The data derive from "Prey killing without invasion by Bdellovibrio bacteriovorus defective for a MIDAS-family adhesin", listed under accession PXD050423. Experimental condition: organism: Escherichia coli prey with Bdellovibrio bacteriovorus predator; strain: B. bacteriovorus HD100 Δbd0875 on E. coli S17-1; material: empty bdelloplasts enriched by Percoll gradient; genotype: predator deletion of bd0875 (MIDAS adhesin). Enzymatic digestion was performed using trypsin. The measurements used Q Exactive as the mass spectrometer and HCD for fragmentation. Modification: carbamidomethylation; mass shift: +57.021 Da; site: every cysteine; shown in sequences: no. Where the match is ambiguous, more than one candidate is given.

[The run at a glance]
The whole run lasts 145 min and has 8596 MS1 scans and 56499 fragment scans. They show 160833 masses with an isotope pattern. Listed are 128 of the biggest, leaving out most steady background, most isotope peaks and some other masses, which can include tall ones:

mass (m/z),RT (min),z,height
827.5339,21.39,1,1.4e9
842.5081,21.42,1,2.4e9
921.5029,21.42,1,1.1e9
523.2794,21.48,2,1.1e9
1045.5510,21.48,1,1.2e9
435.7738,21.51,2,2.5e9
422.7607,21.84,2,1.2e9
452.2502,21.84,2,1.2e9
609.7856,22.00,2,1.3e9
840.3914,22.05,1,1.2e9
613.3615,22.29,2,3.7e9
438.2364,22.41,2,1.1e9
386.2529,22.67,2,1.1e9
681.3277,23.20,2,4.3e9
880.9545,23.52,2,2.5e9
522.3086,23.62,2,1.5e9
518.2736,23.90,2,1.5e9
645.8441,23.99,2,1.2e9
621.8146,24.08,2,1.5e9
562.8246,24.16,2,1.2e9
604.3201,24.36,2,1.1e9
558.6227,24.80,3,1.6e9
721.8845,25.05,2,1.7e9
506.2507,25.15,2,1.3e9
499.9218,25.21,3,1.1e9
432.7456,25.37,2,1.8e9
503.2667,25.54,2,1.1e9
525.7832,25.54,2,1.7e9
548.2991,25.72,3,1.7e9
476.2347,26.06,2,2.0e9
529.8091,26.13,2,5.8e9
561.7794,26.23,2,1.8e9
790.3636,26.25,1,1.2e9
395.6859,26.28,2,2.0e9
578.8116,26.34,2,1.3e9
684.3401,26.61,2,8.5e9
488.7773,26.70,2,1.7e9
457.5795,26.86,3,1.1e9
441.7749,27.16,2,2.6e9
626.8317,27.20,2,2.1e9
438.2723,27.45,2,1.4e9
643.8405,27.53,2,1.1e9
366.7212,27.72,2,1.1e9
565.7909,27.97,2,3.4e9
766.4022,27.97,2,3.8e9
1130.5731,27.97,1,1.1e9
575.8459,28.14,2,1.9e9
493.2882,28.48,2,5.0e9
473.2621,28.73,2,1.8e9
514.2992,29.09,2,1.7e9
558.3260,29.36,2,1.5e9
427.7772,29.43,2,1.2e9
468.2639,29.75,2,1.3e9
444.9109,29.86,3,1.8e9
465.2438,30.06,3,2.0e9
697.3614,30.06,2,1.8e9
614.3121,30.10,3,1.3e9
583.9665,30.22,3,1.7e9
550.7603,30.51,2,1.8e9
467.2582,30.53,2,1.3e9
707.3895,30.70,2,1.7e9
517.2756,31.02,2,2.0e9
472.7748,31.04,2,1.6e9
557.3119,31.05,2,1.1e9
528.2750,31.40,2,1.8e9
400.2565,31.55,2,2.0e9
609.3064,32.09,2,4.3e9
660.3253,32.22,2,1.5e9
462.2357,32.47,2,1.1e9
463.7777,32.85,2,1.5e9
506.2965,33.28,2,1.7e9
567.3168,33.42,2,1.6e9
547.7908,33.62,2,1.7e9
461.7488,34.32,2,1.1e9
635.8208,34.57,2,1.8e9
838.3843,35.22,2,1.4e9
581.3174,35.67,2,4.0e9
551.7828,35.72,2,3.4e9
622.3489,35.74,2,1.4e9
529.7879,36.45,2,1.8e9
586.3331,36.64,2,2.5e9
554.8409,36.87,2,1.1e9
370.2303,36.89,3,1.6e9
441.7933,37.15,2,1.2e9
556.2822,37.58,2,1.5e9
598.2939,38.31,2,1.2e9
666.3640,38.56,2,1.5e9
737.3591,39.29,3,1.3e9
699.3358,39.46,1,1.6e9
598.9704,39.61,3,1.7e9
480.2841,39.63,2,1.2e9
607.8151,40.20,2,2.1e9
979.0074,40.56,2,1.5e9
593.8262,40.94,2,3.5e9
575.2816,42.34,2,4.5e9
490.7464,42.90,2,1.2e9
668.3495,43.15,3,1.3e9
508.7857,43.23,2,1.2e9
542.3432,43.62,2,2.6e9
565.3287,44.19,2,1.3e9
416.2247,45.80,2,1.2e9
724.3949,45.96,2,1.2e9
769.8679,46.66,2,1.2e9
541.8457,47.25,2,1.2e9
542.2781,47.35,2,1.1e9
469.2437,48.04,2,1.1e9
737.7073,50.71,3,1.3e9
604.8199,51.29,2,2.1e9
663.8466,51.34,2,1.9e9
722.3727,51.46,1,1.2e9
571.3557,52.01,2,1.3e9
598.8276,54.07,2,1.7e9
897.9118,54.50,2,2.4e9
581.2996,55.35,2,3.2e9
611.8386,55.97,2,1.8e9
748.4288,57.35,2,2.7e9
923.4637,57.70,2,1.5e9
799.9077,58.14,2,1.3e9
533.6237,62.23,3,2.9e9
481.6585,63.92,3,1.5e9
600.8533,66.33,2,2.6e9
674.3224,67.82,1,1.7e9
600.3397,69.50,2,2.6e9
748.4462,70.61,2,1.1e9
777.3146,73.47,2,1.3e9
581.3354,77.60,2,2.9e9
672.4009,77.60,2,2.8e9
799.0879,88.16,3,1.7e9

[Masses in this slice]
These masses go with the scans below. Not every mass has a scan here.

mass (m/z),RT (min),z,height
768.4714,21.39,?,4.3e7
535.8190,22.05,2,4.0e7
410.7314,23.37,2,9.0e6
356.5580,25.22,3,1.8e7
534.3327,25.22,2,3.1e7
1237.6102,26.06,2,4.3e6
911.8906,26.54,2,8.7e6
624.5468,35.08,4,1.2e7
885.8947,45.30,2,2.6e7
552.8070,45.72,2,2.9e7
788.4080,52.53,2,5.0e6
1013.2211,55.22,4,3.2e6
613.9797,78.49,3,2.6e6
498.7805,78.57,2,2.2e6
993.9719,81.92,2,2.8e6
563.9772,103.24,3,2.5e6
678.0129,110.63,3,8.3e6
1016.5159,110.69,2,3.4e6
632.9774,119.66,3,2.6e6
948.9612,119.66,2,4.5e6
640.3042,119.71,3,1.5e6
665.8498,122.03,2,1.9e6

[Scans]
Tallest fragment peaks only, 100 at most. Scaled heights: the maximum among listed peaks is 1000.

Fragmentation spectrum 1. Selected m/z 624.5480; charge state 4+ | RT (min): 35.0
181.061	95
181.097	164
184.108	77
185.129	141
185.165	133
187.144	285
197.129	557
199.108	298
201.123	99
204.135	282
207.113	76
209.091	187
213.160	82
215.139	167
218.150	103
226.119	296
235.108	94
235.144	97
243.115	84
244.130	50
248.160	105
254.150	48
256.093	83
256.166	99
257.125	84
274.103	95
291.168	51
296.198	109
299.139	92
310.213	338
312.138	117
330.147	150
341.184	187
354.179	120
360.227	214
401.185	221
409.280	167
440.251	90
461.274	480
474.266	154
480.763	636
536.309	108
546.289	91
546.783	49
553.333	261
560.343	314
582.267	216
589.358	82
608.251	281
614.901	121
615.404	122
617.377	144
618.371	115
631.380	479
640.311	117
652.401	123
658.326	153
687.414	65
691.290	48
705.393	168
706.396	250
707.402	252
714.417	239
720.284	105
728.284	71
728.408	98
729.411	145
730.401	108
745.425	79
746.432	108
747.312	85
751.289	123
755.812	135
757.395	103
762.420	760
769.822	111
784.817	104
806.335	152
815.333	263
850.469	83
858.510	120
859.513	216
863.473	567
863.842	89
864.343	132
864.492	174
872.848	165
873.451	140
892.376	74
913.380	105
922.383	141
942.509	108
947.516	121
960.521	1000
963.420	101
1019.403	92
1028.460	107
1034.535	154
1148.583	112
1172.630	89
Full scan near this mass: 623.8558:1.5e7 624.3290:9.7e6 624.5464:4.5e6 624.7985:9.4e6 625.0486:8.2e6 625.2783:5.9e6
Fragment matches: [(226.12, "b2-18"), (244.13, "b2"), (248.16, "y2"), (341.18, "b3"), (440.25, "b4"), (536.31, "b5-17"), (553.33, "b5"), (652.40, "b6"), (714.42, "y7"), (806.34, "y15-18^2+"), (815.33, "y15^2+"), (863.84, "y16-18^2+"), (864.34, "y16-17^2+"), (872.85, "y16^2+"), (913.38, "y17-18^2+"), (922.38, "y17^2+"), (963.42, "y18-17^2+"), (1028.46, "y19^2+")]
Top candidate: DKPVIVVDGSGMQCQEPANALTK, carrying a potassium ion in place of a proton (+37.956 Da) at an undetermined site
P(correct): 0.40
Other candidates: none in contention

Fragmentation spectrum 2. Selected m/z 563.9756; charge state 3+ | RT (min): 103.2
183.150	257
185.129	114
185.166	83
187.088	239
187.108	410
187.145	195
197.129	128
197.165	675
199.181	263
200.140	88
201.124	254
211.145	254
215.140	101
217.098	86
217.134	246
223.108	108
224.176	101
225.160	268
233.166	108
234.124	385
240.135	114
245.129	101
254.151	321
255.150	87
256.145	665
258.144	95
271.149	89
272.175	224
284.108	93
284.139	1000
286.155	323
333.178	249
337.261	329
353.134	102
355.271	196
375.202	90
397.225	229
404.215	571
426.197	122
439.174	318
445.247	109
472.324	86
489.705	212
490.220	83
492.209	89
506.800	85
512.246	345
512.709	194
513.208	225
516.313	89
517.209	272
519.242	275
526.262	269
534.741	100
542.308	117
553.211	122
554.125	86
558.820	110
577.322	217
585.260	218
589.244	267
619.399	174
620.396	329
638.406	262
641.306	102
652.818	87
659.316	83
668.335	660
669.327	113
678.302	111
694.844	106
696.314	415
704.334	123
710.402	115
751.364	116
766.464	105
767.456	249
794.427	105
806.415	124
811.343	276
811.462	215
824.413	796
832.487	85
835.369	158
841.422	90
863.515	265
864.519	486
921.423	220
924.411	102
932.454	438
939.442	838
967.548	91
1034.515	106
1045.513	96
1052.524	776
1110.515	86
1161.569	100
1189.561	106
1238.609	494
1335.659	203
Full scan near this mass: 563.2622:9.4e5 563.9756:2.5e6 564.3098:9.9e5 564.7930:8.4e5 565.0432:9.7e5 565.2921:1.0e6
Fragment matches: [(224.18, "b2-18"), (225.16, "b2-17"), (258.14, "y2-18"), (333.18, "y3"), (337.26, "b3-18"), (355.27, "b3"), (397.23, "LPW internal"), (404.22, "y4"), (620.40, "b5-18"), (638.41, "b5"), (668.34, "y12^2+"), (824.41, "y8"), (921.42, "y9-18"), (939.44, "y9"), (1034.52, "y10-18"), (1052.52, "y10"), (1238.61, "y11"), (1335.66, "y12")]
Top candidate: KLLPWIDGLLDAGEK + a sodium ion in place of a proton (+21.982 Da) (site open)
P(correct): 0.90
Other candidates: none in contention

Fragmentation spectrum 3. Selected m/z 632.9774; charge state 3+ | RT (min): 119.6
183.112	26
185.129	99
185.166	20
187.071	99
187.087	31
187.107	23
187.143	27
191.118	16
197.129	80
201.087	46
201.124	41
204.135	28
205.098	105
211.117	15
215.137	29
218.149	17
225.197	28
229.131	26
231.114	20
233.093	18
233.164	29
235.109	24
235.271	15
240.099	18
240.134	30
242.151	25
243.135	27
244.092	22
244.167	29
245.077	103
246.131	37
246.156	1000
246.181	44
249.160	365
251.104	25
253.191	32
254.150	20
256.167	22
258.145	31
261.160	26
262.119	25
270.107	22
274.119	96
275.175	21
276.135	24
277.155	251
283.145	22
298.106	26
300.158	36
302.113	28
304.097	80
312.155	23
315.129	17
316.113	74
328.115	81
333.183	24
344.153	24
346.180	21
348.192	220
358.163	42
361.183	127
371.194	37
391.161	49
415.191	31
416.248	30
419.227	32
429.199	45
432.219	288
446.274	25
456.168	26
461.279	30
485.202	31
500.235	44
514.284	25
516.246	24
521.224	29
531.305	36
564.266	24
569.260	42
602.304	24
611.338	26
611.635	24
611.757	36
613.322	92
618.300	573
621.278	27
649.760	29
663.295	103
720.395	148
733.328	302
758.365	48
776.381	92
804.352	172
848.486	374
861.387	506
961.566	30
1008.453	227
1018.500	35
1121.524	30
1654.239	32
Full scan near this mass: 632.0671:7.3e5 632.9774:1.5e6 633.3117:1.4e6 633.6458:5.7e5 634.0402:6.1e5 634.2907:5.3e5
Fragment matches: [(185.13, "LA internal"), (187.07, "AD internal"), (205.10, "FG internal"), (215.14, "EL-28 internal"), (229.13, "y2-17"), (233.16, "LF-28 internal"), (243.14, "EL internal"), (244.09, "GAD internal"), (245.08, "DE internal"), (246.16, "y2"), (249.16, "a2"), (256.17, "AIA internal"), (261.16, "LF internal"), (274.12, "DW-28 internal"), (276.14, "FGA internal"), (277.16, "b2"), (298.11, "ADE-18 internal"), (300.16, "IAD internal"), (302.11, "DW internal"), (316.11, "ADE internal"), (344.15, "y3-17"), (348.19, "b3"), (358.16, "y6-18^2+"), (361.18, "y3"), (371.19, "AIAD internal"), (391.16, "FGAD internal"), (415.19, "y4-17"), (429.20, "IADE internal"), (432.22, "y4"), (461.28, "b4"), (618.30, "y5"), (733.33, "y6"), (776.38, "b7"), (861.39, "y8"), (1008.45, "y9")]
Top candidate: YLAIADELFGADWADAR
P(correct): 0.99
Other candidates: none in contention

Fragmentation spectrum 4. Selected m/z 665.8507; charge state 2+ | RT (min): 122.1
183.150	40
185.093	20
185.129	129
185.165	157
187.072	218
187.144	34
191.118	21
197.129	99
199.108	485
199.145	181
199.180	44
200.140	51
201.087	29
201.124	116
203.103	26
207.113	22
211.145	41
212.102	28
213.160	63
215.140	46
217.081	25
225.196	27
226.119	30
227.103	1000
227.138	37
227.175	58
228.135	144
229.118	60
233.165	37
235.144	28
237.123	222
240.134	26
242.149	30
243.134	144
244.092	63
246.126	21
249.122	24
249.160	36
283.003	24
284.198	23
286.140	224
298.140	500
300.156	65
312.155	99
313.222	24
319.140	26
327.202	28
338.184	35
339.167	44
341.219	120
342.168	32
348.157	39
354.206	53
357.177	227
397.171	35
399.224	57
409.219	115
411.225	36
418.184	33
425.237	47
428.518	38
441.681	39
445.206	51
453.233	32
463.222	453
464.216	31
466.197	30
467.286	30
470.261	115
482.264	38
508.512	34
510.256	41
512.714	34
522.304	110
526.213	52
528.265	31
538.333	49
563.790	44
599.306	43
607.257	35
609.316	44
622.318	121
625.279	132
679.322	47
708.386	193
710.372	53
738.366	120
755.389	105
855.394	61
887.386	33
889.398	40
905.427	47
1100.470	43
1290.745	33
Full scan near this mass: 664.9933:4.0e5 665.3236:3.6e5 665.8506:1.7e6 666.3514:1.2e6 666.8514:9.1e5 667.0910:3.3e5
Fragment matches: [(187.07, "b2"), (237.12, "y2"), (286.14, "b3"), (298.14, "PEA internal"), (339.17, "LEN-18 internal"), (341.22, "NLI internal"), (348.16, "y3-18"), (357.18, "LEN internal"), (399.22, "b4"), (411.23, "IPEA internal"), (445.21, "y4-18"), (463.22, "y4"), (470.26, "LENL internal"), (510.26, "b5-18"), (528.27, "b5"), (625.28, "b6-17"), (738.37, "b7-17"), (755.39, "b7")]
Top candidate: GEVLENLIPEAF
P(correct): 0.99
Other candidates: none in contention

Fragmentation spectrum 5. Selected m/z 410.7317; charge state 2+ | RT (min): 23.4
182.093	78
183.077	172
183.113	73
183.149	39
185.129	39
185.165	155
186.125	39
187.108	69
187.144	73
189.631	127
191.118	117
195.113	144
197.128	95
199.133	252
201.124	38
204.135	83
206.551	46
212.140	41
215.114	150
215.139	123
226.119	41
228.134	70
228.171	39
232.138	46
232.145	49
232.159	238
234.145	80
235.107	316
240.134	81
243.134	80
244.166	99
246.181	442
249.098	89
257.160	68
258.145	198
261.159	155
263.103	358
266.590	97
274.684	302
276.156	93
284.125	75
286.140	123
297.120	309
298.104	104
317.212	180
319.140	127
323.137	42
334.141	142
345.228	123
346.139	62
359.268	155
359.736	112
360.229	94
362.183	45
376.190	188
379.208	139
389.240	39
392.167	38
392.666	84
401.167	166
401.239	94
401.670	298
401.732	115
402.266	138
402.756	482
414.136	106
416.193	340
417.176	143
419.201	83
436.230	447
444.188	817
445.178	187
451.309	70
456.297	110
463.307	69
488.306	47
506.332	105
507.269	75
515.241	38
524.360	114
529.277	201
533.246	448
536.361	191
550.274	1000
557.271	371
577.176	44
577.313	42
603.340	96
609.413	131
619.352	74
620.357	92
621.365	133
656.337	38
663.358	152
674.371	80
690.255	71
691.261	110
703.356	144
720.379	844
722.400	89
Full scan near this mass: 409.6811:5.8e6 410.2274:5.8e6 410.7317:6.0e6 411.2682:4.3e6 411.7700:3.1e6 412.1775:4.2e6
Fragment matches: [(215.11, "y2-17"), (232.14, "y2"), (319.14, "NGF internal"), (362.18, "y3-17"), (379.21, "y3"), (419.20, "y4-17"), (436.23, "y4"), (533.25, "y5-17"), (550.27, "y5"), (663.36, "y6"), (703.36, "y7-17"), (720.38, "y7")]
Top candidate: VGINGFGR isolated at M+1
P(correct): 0.90
Other candidates: none in contention

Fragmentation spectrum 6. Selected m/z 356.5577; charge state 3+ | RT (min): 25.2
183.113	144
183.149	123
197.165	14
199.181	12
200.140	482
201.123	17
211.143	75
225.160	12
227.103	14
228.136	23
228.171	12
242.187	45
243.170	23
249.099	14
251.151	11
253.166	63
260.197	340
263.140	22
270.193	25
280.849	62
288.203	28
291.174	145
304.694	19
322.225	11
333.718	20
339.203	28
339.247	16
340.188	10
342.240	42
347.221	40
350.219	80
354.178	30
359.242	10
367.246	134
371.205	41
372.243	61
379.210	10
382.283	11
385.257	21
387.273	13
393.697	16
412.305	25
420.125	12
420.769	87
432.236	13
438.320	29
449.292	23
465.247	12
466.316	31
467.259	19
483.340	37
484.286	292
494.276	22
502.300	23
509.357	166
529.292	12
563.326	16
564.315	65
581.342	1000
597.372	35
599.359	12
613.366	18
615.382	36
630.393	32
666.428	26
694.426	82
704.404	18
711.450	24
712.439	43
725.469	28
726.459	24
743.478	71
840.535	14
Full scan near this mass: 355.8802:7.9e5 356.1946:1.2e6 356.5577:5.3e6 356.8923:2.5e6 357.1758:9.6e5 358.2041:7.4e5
Fragment matches: [(200.14, "a2"), (228.14, "b2"), (242.19, "y2-18"), (243.17, "y2-17"), (260.20, "y2"), (280.85, "y7^3+"), (347.22, "b6^2+"), (367.25, "PLR internal"), (371.21, "RVD internal"), (372.24, "y6^2+"), (420.77, "y7^2+"), (466.32, "PLRV internal"), (484.29, "LRVD internal"), (581.34, "PLRVD internal"), (613.37, "y5-17"), (630.39, "y5"), (694.43, "PLRVDL internal"), (725.47, "y6-18"), (726.46, "y6-17"), (743.48, "y6"), (840.54, "y7")]
Top candidate: NIPLRVDLK
P(correct): 0.99
Other candidates: none in contention

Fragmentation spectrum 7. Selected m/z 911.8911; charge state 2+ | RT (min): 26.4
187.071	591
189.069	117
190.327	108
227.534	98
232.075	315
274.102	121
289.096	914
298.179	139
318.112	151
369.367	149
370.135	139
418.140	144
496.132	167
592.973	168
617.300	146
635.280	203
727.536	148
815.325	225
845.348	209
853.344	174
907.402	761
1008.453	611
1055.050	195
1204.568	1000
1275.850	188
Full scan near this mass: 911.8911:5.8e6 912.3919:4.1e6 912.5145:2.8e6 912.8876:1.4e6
Fragment matches: [(187.07, "GE internal"), (189.07, "MG internal"), (232.08, "b2"), (274.10, "GES internal"), (289.10, "b3"), (298.18, "PVT internal"), (318.11, "MGE internal"), (418.14, "b4"), (635.28, "y5"), (815.33, "b8"), (907.40, "y8"), (1008.45, "y9"), (1204.57, "y11")]
Top candidate: [+43.0058]-GMGESNPVTGNTCDNVK
P(correct): 0.40
Other candidates: none in contention

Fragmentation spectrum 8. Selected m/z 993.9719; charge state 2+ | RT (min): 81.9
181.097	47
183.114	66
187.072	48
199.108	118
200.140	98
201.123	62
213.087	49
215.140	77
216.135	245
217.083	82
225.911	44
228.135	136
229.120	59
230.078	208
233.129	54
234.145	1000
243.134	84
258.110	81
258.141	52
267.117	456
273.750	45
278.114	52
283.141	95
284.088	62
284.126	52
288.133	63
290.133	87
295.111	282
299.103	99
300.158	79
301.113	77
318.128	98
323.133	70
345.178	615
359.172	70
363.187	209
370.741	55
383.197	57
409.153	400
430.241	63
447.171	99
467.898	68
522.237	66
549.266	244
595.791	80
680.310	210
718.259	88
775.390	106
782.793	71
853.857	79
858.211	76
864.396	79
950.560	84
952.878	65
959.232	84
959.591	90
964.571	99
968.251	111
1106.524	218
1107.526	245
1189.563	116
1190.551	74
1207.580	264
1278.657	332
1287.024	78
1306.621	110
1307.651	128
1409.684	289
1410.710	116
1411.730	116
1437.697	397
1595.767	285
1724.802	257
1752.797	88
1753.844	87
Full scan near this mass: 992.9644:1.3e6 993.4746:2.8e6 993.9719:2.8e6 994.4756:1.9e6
Fragment matches: [(183.11, "TV-18 internal"), (187.07, "AD internal"), (200.14, "NI-28 internal"), (201.12, "TV internal"), (215.14, "LE-28 internal"), (216.14, "y2-18"), (217.08, "ES internal"), (228.14, "NI internal"), (234.15, "y2"), (243.13, "LE internal"), (267.12, "a2"), (278.11, "YN internal"), (290.13, "MW-28 internal"), (295.11, "b2"), (318.13, "MW internal"), (345.18, "y3-18"), (363.19, "y3"), (409.15, "b3"), (447.17, "MWE internal"), (522.24, "b4"), (549.27, "y4"), (680.31, "y5"), (864.40, "b7"), (1106.52, "b9"), (1107.53, "b9 M+1"), (1189.56, "b10-18"), (1190.55, "b10-17"), (1207.58, "b10"), (1278.66, "y10"), (1306.62, "b11"), (1409.68, "a12"), (1437.70, "b12"), (1724.80, "a14"), (1752.80, "b14")]
Top candidate: MYNIADRLETVMWESK isolated at M+1
P(correct): 0.90
Other candidates: none in contention

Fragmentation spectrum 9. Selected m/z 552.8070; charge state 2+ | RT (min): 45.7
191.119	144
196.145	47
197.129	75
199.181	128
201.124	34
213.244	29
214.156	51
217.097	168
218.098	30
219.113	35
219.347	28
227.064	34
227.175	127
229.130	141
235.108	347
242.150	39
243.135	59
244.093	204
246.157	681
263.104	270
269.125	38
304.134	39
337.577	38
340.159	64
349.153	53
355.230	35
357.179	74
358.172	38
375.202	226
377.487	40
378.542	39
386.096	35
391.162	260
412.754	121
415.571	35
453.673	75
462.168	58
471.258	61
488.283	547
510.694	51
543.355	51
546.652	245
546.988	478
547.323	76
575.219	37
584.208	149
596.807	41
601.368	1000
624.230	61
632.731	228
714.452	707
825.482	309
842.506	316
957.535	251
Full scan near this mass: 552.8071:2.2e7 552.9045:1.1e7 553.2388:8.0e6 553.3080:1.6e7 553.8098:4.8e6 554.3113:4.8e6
Fragment matches: [(199.18, "LL-28 internal"), (214.16, "QL-28 internal"), (227.18, "LL internal"), (229.13, "y2-17"), (235.11, "a2"), (242.15, "QL internal"), (243.14, "LE internal"), (244.09, "DQ internal"), (246.16, "y2"), (263.10, "b2"), (357.18, "DQL internal"), (358.17, "y3-17"), (375.20, "y3"), (391.16, "b3"), (412.75, "y7-18^2+"), (471.26, "y4-17"), (488.28, "y4"), (601.37, "y5"), (714.45, "y6"), (825.48, "y7-17"), (842.51, "y7"), (957.54, "y8")]
Top candidate: FDQLLLEAR
P(correct): 0.80
Other candidates: FDQLLIEAR 0.20

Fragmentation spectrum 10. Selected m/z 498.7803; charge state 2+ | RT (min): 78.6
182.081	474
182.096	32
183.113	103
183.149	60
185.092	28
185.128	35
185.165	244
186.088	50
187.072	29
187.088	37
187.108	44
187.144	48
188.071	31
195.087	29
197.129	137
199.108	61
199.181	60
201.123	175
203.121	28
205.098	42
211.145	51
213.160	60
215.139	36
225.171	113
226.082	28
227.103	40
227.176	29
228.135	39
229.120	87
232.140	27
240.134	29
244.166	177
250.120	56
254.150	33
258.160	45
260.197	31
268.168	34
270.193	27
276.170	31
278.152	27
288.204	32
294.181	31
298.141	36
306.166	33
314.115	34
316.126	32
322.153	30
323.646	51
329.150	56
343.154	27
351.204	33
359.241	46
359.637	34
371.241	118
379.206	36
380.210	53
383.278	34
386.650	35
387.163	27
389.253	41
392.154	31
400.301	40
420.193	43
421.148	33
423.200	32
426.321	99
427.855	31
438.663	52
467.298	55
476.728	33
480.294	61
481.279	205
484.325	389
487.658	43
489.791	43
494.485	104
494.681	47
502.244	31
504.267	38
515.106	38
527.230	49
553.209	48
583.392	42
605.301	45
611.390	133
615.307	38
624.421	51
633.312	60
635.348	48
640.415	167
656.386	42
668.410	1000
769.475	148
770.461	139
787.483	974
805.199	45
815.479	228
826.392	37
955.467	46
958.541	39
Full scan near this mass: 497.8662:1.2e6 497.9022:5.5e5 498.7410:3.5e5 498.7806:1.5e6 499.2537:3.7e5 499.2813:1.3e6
Fragment matches: [(182.08, "y1"), (270.19, "b2"), (329.15, "y2"), (383.28, "b3"), (480.29, "b4-18"), (481.28, "b4-17"), (583.39, "a5"), (611.39, "b5"), (640.42, "a6"), (668.41, "b6"), (787.48, "a7"), (815.48, "b7")]
Top candidate: RLLDIGFY
P(correct): 0.95
Other candidates: none in contention

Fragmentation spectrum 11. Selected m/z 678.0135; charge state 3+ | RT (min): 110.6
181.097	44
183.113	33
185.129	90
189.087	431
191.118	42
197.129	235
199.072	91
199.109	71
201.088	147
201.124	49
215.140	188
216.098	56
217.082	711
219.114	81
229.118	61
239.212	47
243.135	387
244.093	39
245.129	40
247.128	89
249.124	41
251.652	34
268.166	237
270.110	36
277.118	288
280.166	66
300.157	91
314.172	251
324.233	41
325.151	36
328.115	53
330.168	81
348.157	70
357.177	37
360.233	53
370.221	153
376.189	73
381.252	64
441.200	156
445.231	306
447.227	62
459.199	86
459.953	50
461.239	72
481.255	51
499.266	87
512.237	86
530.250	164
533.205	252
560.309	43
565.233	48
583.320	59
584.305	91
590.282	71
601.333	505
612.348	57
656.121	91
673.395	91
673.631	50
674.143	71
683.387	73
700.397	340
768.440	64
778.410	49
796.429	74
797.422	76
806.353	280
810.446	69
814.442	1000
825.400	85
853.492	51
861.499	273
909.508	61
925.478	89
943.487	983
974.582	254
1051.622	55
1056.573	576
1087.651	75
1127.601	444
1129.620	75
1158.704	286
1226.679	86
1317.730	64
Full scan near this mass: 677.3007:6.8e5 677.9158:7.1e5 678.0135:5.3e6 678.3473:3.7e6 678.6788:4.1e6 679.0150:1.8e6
Fragment matches: [(181.10, "PT-18 internal"), (183.11, "TV-18 internal"), (185.13, "AL internal"), (189.09, "a2"), (191.12, "AF-28 internal"), (199.07, "b2-18"), (199.11, "PT internal"), (201.09, "EA internal"), (201.12, "TV internal"), (215.14, "EL-28 internal"), (216.10, "EN-28 internal"), (217.08, "b2"), (219.11, "AF internal"), (229.12, "y2-18"), (243.14, "EL internal"), (244.09, "EN internal"), (247.13, "y2"), (249.12, "FE-28 internal"), (277.12, "FE internal"), (300.16, "EVA internal"), (314.17, "LEA internal"), (330.17, "b3"), (348.16, "EAF internal"), (357.18, "LEN internal"), (370.22, "NVR internal"), (376.19, "FEV internal"), (441.20, "b4-18"), (445.23, "y4"), (447.23, "AFEV internal"), (461.24, "LEAF internal"), (499.27, "ENVR internal"), (512.24, "b5-18"), (530.25, "b5"), (583.32, "y5-18"), (584.31, "y5-17"), (601.33, "y5"), (700.40, "y6"), (778.41, "y14-18^2+"), (796.43, "y7-18"), (797.42, "y7-17"), (806.35, "b7"), (814.44, "y7"), (925.48, "y8-18"), (943.49, "y8"), (1056.57, "y9"), (1127.60, "y10"), (1226.68, "y11")]
Top candidate: SELEAFEVALENVRPTVE
P(correct): 0.99
Other candidates: none in contention

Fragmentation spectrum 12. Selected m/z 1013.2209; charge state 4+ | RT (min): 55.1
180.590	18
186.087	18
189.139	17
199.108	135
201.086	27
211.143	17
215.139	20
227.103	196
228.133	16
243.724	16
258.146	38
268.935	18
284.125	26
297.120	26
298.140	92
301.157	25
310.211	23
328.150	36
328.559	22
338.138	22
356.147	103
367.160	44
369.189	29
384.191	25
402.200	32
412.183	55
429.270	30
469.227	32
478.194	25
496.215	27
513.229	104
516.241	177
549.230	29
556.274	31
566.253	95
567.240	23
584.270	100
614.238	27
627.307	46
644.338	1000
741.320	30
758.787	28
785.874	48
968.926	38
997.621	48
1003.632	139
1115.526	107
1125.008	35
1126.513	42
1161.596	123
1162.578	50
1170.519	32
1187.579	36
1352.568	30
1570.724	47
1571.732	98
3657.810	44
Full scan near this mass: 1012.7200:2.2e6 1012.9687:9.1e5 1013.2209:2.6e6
Fragment matches: [(186.09, "GQ internal"), (199.11, "b2"), (201.09, "EA internal"), (227.10, "PE internal"), (228.13, "QV internal"), (258.15, "y2-18"), (284.13, "PEG internal"), (298.14, "APE internal"), (328.15, "b3"), (356.15, "PEE internal"), (367.16, "b4-18"), (369.19, "DPR internal"), (412.18, "PEGQ internal"), (469.23, "PEEI internal"), (513.23, "b5"), (556.27, "a6"), (566.25, "b6-18"), (567.24, "b6-17"), (584.27, "b6"), (627.31, "y5-17"), (644.34, "y5"), (1115.53, "y9")]
Top candidate: TPEGQAPEEIIM[+15.9949]DQHEEIEAVEPDASAEQVDPRDEK isolated at M+2
P(correct): 0.60
Other candidates: none in contention

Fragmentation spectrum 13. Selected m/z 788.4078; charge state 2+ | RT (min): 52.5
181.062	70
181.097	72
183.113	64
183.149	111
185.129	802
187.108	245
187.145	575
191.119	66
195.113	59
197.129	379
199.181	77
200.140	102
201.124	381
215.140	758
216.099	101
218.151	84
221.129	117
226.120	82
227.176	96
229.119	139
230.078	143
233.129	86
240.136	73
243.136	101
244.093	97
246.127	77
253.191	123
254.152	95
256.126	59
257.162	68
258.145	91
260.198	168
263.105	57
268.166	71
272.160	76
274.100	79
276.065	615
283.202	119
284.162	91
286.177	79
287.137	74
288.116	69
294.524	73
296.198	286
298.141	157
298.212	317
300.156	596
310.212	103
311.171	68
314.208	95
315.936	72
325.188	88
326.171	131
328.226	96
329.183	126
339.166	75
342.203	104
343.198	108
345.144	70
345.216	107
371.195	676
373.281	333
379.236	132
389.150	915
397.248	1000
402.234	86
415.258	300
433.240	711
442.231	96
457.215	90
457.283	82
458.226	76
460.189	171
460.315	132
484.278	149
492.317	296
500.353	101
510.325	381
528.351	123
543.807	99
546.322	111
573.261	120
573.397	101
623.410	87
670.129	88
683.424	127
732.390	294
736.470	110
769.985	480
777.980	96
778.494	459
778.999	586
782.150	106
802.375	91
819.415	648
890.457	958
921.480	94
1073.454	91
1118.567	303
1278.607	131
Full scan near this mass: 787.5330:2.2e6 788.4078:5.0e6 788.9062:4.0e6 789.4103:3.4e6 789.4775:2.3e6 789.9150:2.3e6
Fragment matches: [(185.13, "b2"), (200.14, "y2-18"), (201.12, "y2-17"), (216.10, "ASG internal"), (218.15, "y2"), (254.15, "IAS-18 internal"), (272.16, "IAS internal"), (287.14, "SQA internal"), (298.21, "b3"), (300.16, "DIA internal"), (329.18, "y3-17"), (389.15, "LCD internal"), (433.24, "y4"), (458.23, "EISQ internal"), (546.32, "y5"), (573.26, "b5"), (732.39, "y7"), (819.42, "y8"), (890.46, "y9"), (1118.57, "y11"), (1278.61, "y12")]
Top candidate: LALCDIASGEISQAK
P(correct): 0.99
Other candidates: none in contention

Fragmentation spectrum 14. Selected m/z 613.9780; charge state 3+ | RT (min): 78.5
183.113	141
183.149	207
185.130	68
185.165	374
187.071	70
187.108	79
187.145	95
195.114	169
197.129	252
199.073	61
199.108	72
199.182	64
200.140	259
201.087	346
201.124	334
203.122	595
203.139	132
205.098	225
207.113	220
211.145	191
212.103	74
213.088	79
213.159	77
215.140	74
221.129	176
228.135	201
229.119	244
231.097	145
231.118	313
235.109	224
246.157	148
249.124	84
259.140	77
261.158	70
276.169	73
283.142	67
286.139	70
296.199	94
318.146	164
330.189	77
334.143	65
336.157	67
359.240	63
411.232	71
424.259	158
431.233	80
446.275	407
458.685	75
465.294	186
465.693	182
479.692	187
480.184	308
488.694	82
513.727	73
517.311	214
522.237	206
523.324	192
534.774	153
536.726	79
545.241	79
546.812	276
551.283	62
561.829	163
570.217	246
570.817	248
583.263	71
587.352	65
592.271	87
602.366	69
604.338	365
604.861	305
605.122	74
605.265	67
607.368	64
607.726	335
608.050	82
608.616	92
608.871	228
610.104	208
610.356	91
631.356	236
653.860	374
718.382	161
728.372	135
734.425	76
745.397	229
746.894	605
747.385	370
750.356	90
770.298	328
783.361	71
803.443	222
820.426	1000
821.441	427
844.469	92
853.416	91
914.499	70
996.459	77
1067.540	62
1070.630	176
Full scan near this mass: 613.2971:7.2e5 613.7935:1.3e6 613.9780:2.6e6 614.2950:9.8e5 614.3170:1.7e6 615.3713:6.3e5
Fragment matches: [(201.09, "b2"), (259.14, "y2-17"), (276.17, "y2"), (286.14, "GEV internal"), (334.14, "EFG internal"), (446.28, "y4"), (517.31, "y5"), (631.36, "y6"), (653.86, "y12^2+"), (718.38, "y13^2+"), (728.37, "y7-17"), (745.40, "y7"), (746.89, "y14^2+"), (770.30, "b7"), (820.43, "y15^2+"), (844.47, "y8"), (996.46, "b9"), (1070.63, "y10")]
Top candidate: AEFGEVDILVNNAGITR with a sodium ion in place of a proton (+21.982 Da); the site is not settled
P(correct): 0.90
Other candidates: none in contention

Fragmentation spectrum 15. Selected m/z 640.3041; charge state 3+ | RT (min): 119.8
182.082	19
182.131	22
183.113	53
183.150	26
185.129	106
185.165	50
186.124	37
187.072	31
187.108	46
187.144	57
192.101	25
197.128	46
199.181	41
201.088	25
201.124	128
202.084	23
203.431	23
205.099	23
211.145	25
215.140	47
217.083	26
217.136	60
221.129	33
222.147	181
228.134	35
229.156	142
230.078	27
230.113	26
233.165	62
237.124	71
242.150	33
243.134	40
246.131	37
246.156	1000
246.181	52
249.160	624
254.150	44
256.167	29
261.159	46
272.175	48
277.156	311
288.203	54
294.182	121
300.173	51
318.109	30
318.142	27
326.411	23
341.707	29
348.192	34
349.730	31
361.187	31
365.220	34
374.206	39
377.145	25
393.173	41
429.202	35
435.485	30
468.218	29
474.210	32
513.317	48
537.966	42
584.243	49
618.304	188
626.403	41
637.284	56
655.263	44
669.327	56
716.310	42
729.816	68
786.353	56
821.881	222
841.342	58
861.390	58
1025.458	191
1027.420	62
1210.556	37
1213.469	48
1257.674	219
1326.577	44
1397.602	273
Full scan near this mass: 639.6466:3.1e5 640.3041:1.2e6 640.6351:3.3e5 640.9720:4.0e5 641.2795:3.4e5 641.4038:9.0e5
Against scan 3, the neutral mass is about 21.98 Da heavier. Shared peaks include scan 3's b2, b3, y2, y3, y5 and y8.
Fragment matches: [(185.13, "LA internal"), (187.07, "AD internal"), (205.10, "FG internal"), (215.14, "EL-28 internal"), (233.17, "LF-28 internal"), (243.13, "EL internal"), (246.16, "y2"), (249.16, "a2"), (256.17, "AIA internal"), (261.16, "LF internal"), (277.16, "b2"), (348.19, "b3"), (361.19, "y3"), (618.30, "y5"), (669.33, "b6"), (716.31, "y6-17"), (729.82, "y13^2+"), (786.35, "y14^2+"), (821.88, "y15^2+"), (861.39, "y8")]
Top candidate: YLAIADELFGADWADAR plus a sodium ion in place of a proton (+21.982 Da), site not determined
P(correct): 0.90
Other candidates: none in contention

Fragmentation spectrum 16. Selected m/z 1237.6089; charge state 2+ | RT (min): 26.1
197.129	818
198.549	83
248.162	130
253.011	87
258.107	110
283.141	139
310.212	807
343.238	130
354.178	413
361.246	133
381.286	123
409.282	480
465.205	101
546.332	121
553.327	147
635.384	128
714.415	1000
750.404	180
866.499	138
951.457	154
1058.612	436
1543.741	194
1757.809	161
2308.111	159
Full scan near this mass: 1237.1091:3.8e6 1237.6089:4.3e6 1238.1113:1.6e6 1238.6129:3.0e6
Fragment matches: [(248.16, "y2"), (283.14, "PAN internal"), (310.21, "PVI internal"), (343.24, "y3-18"), (354.18, "PANA internal"), (361.25, "y3"), (409.28, "PVIV internal"), (546.33, "y5"), (553.33, "b5"), (635.38, "b6-17"), (714.42, "y7"), (866.50, "b8"), (1757.81, "y17-64")]
Top candidate: DKPVIVVDGSGM[+15.9949]QCQEPANALTK isolated at M+1
P(correct): 0.90
Other candidates: none in contention

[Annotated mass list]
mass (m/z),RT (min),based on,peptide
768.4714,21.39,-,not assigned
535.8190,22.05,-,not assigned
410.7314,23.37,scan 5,VGINGFGR isolated at M+1
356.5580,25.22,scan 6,NIPLRVDLK
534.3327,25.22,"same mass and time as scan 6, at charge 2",NIPLRVDLK
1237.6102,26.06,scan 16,DKPVIVVDGSGM[+15.9949]QCQEPANALTK isolated at M+1
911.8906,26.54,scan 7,[+43.0058]-GMGESNPVTGNTCDNVK (only a guess)
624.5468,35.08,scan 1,"DKPVIVVDGSGMQCQEPANALTK and a potassium ion in place of a proton (+37.956 Da), position not fixed by the fragments (only a guess)"
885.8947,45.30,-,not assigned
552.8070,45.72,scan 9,FDQLLLEAR (I or L uncertain)
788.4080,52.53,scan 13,LALCDIASGEISQAK
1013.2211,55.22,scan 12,TPEGQAPEEIIM[+15.9949]DQHEEIEAVEPDASAEQVDPRDEK isolated at M+2 (uncertain)
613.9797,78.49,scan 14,AEFGEVDILVNNAGITR with a sodium ion in place of a proton (+21.982 Da) (unlocalised)
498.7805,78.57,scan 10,RLLDIGFY
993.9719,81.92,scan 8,MYNIADRLETVMWESK isolated at M+1
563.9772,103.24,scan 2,"KLLPWIDGLLDAGEK and a sodium ion in place of a proton (+21.982 Da), position not fixed by the fragments"
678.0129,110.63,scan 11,SELEAFEVALENVRPTVE
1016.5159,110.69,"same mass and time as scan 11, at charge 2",SELEAFEVALENVRPTVE
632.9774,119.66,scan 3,YLAIADELFGADWADAR
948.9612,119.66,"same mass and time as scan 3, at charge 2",YLAIADELFGADWADAR
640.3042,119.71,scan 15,"YLAIADELFGADWADAR plus a sodium ion in place of a proton (+21.982 Da), site not determined"
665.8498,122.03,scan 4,GEVLENLIPEAF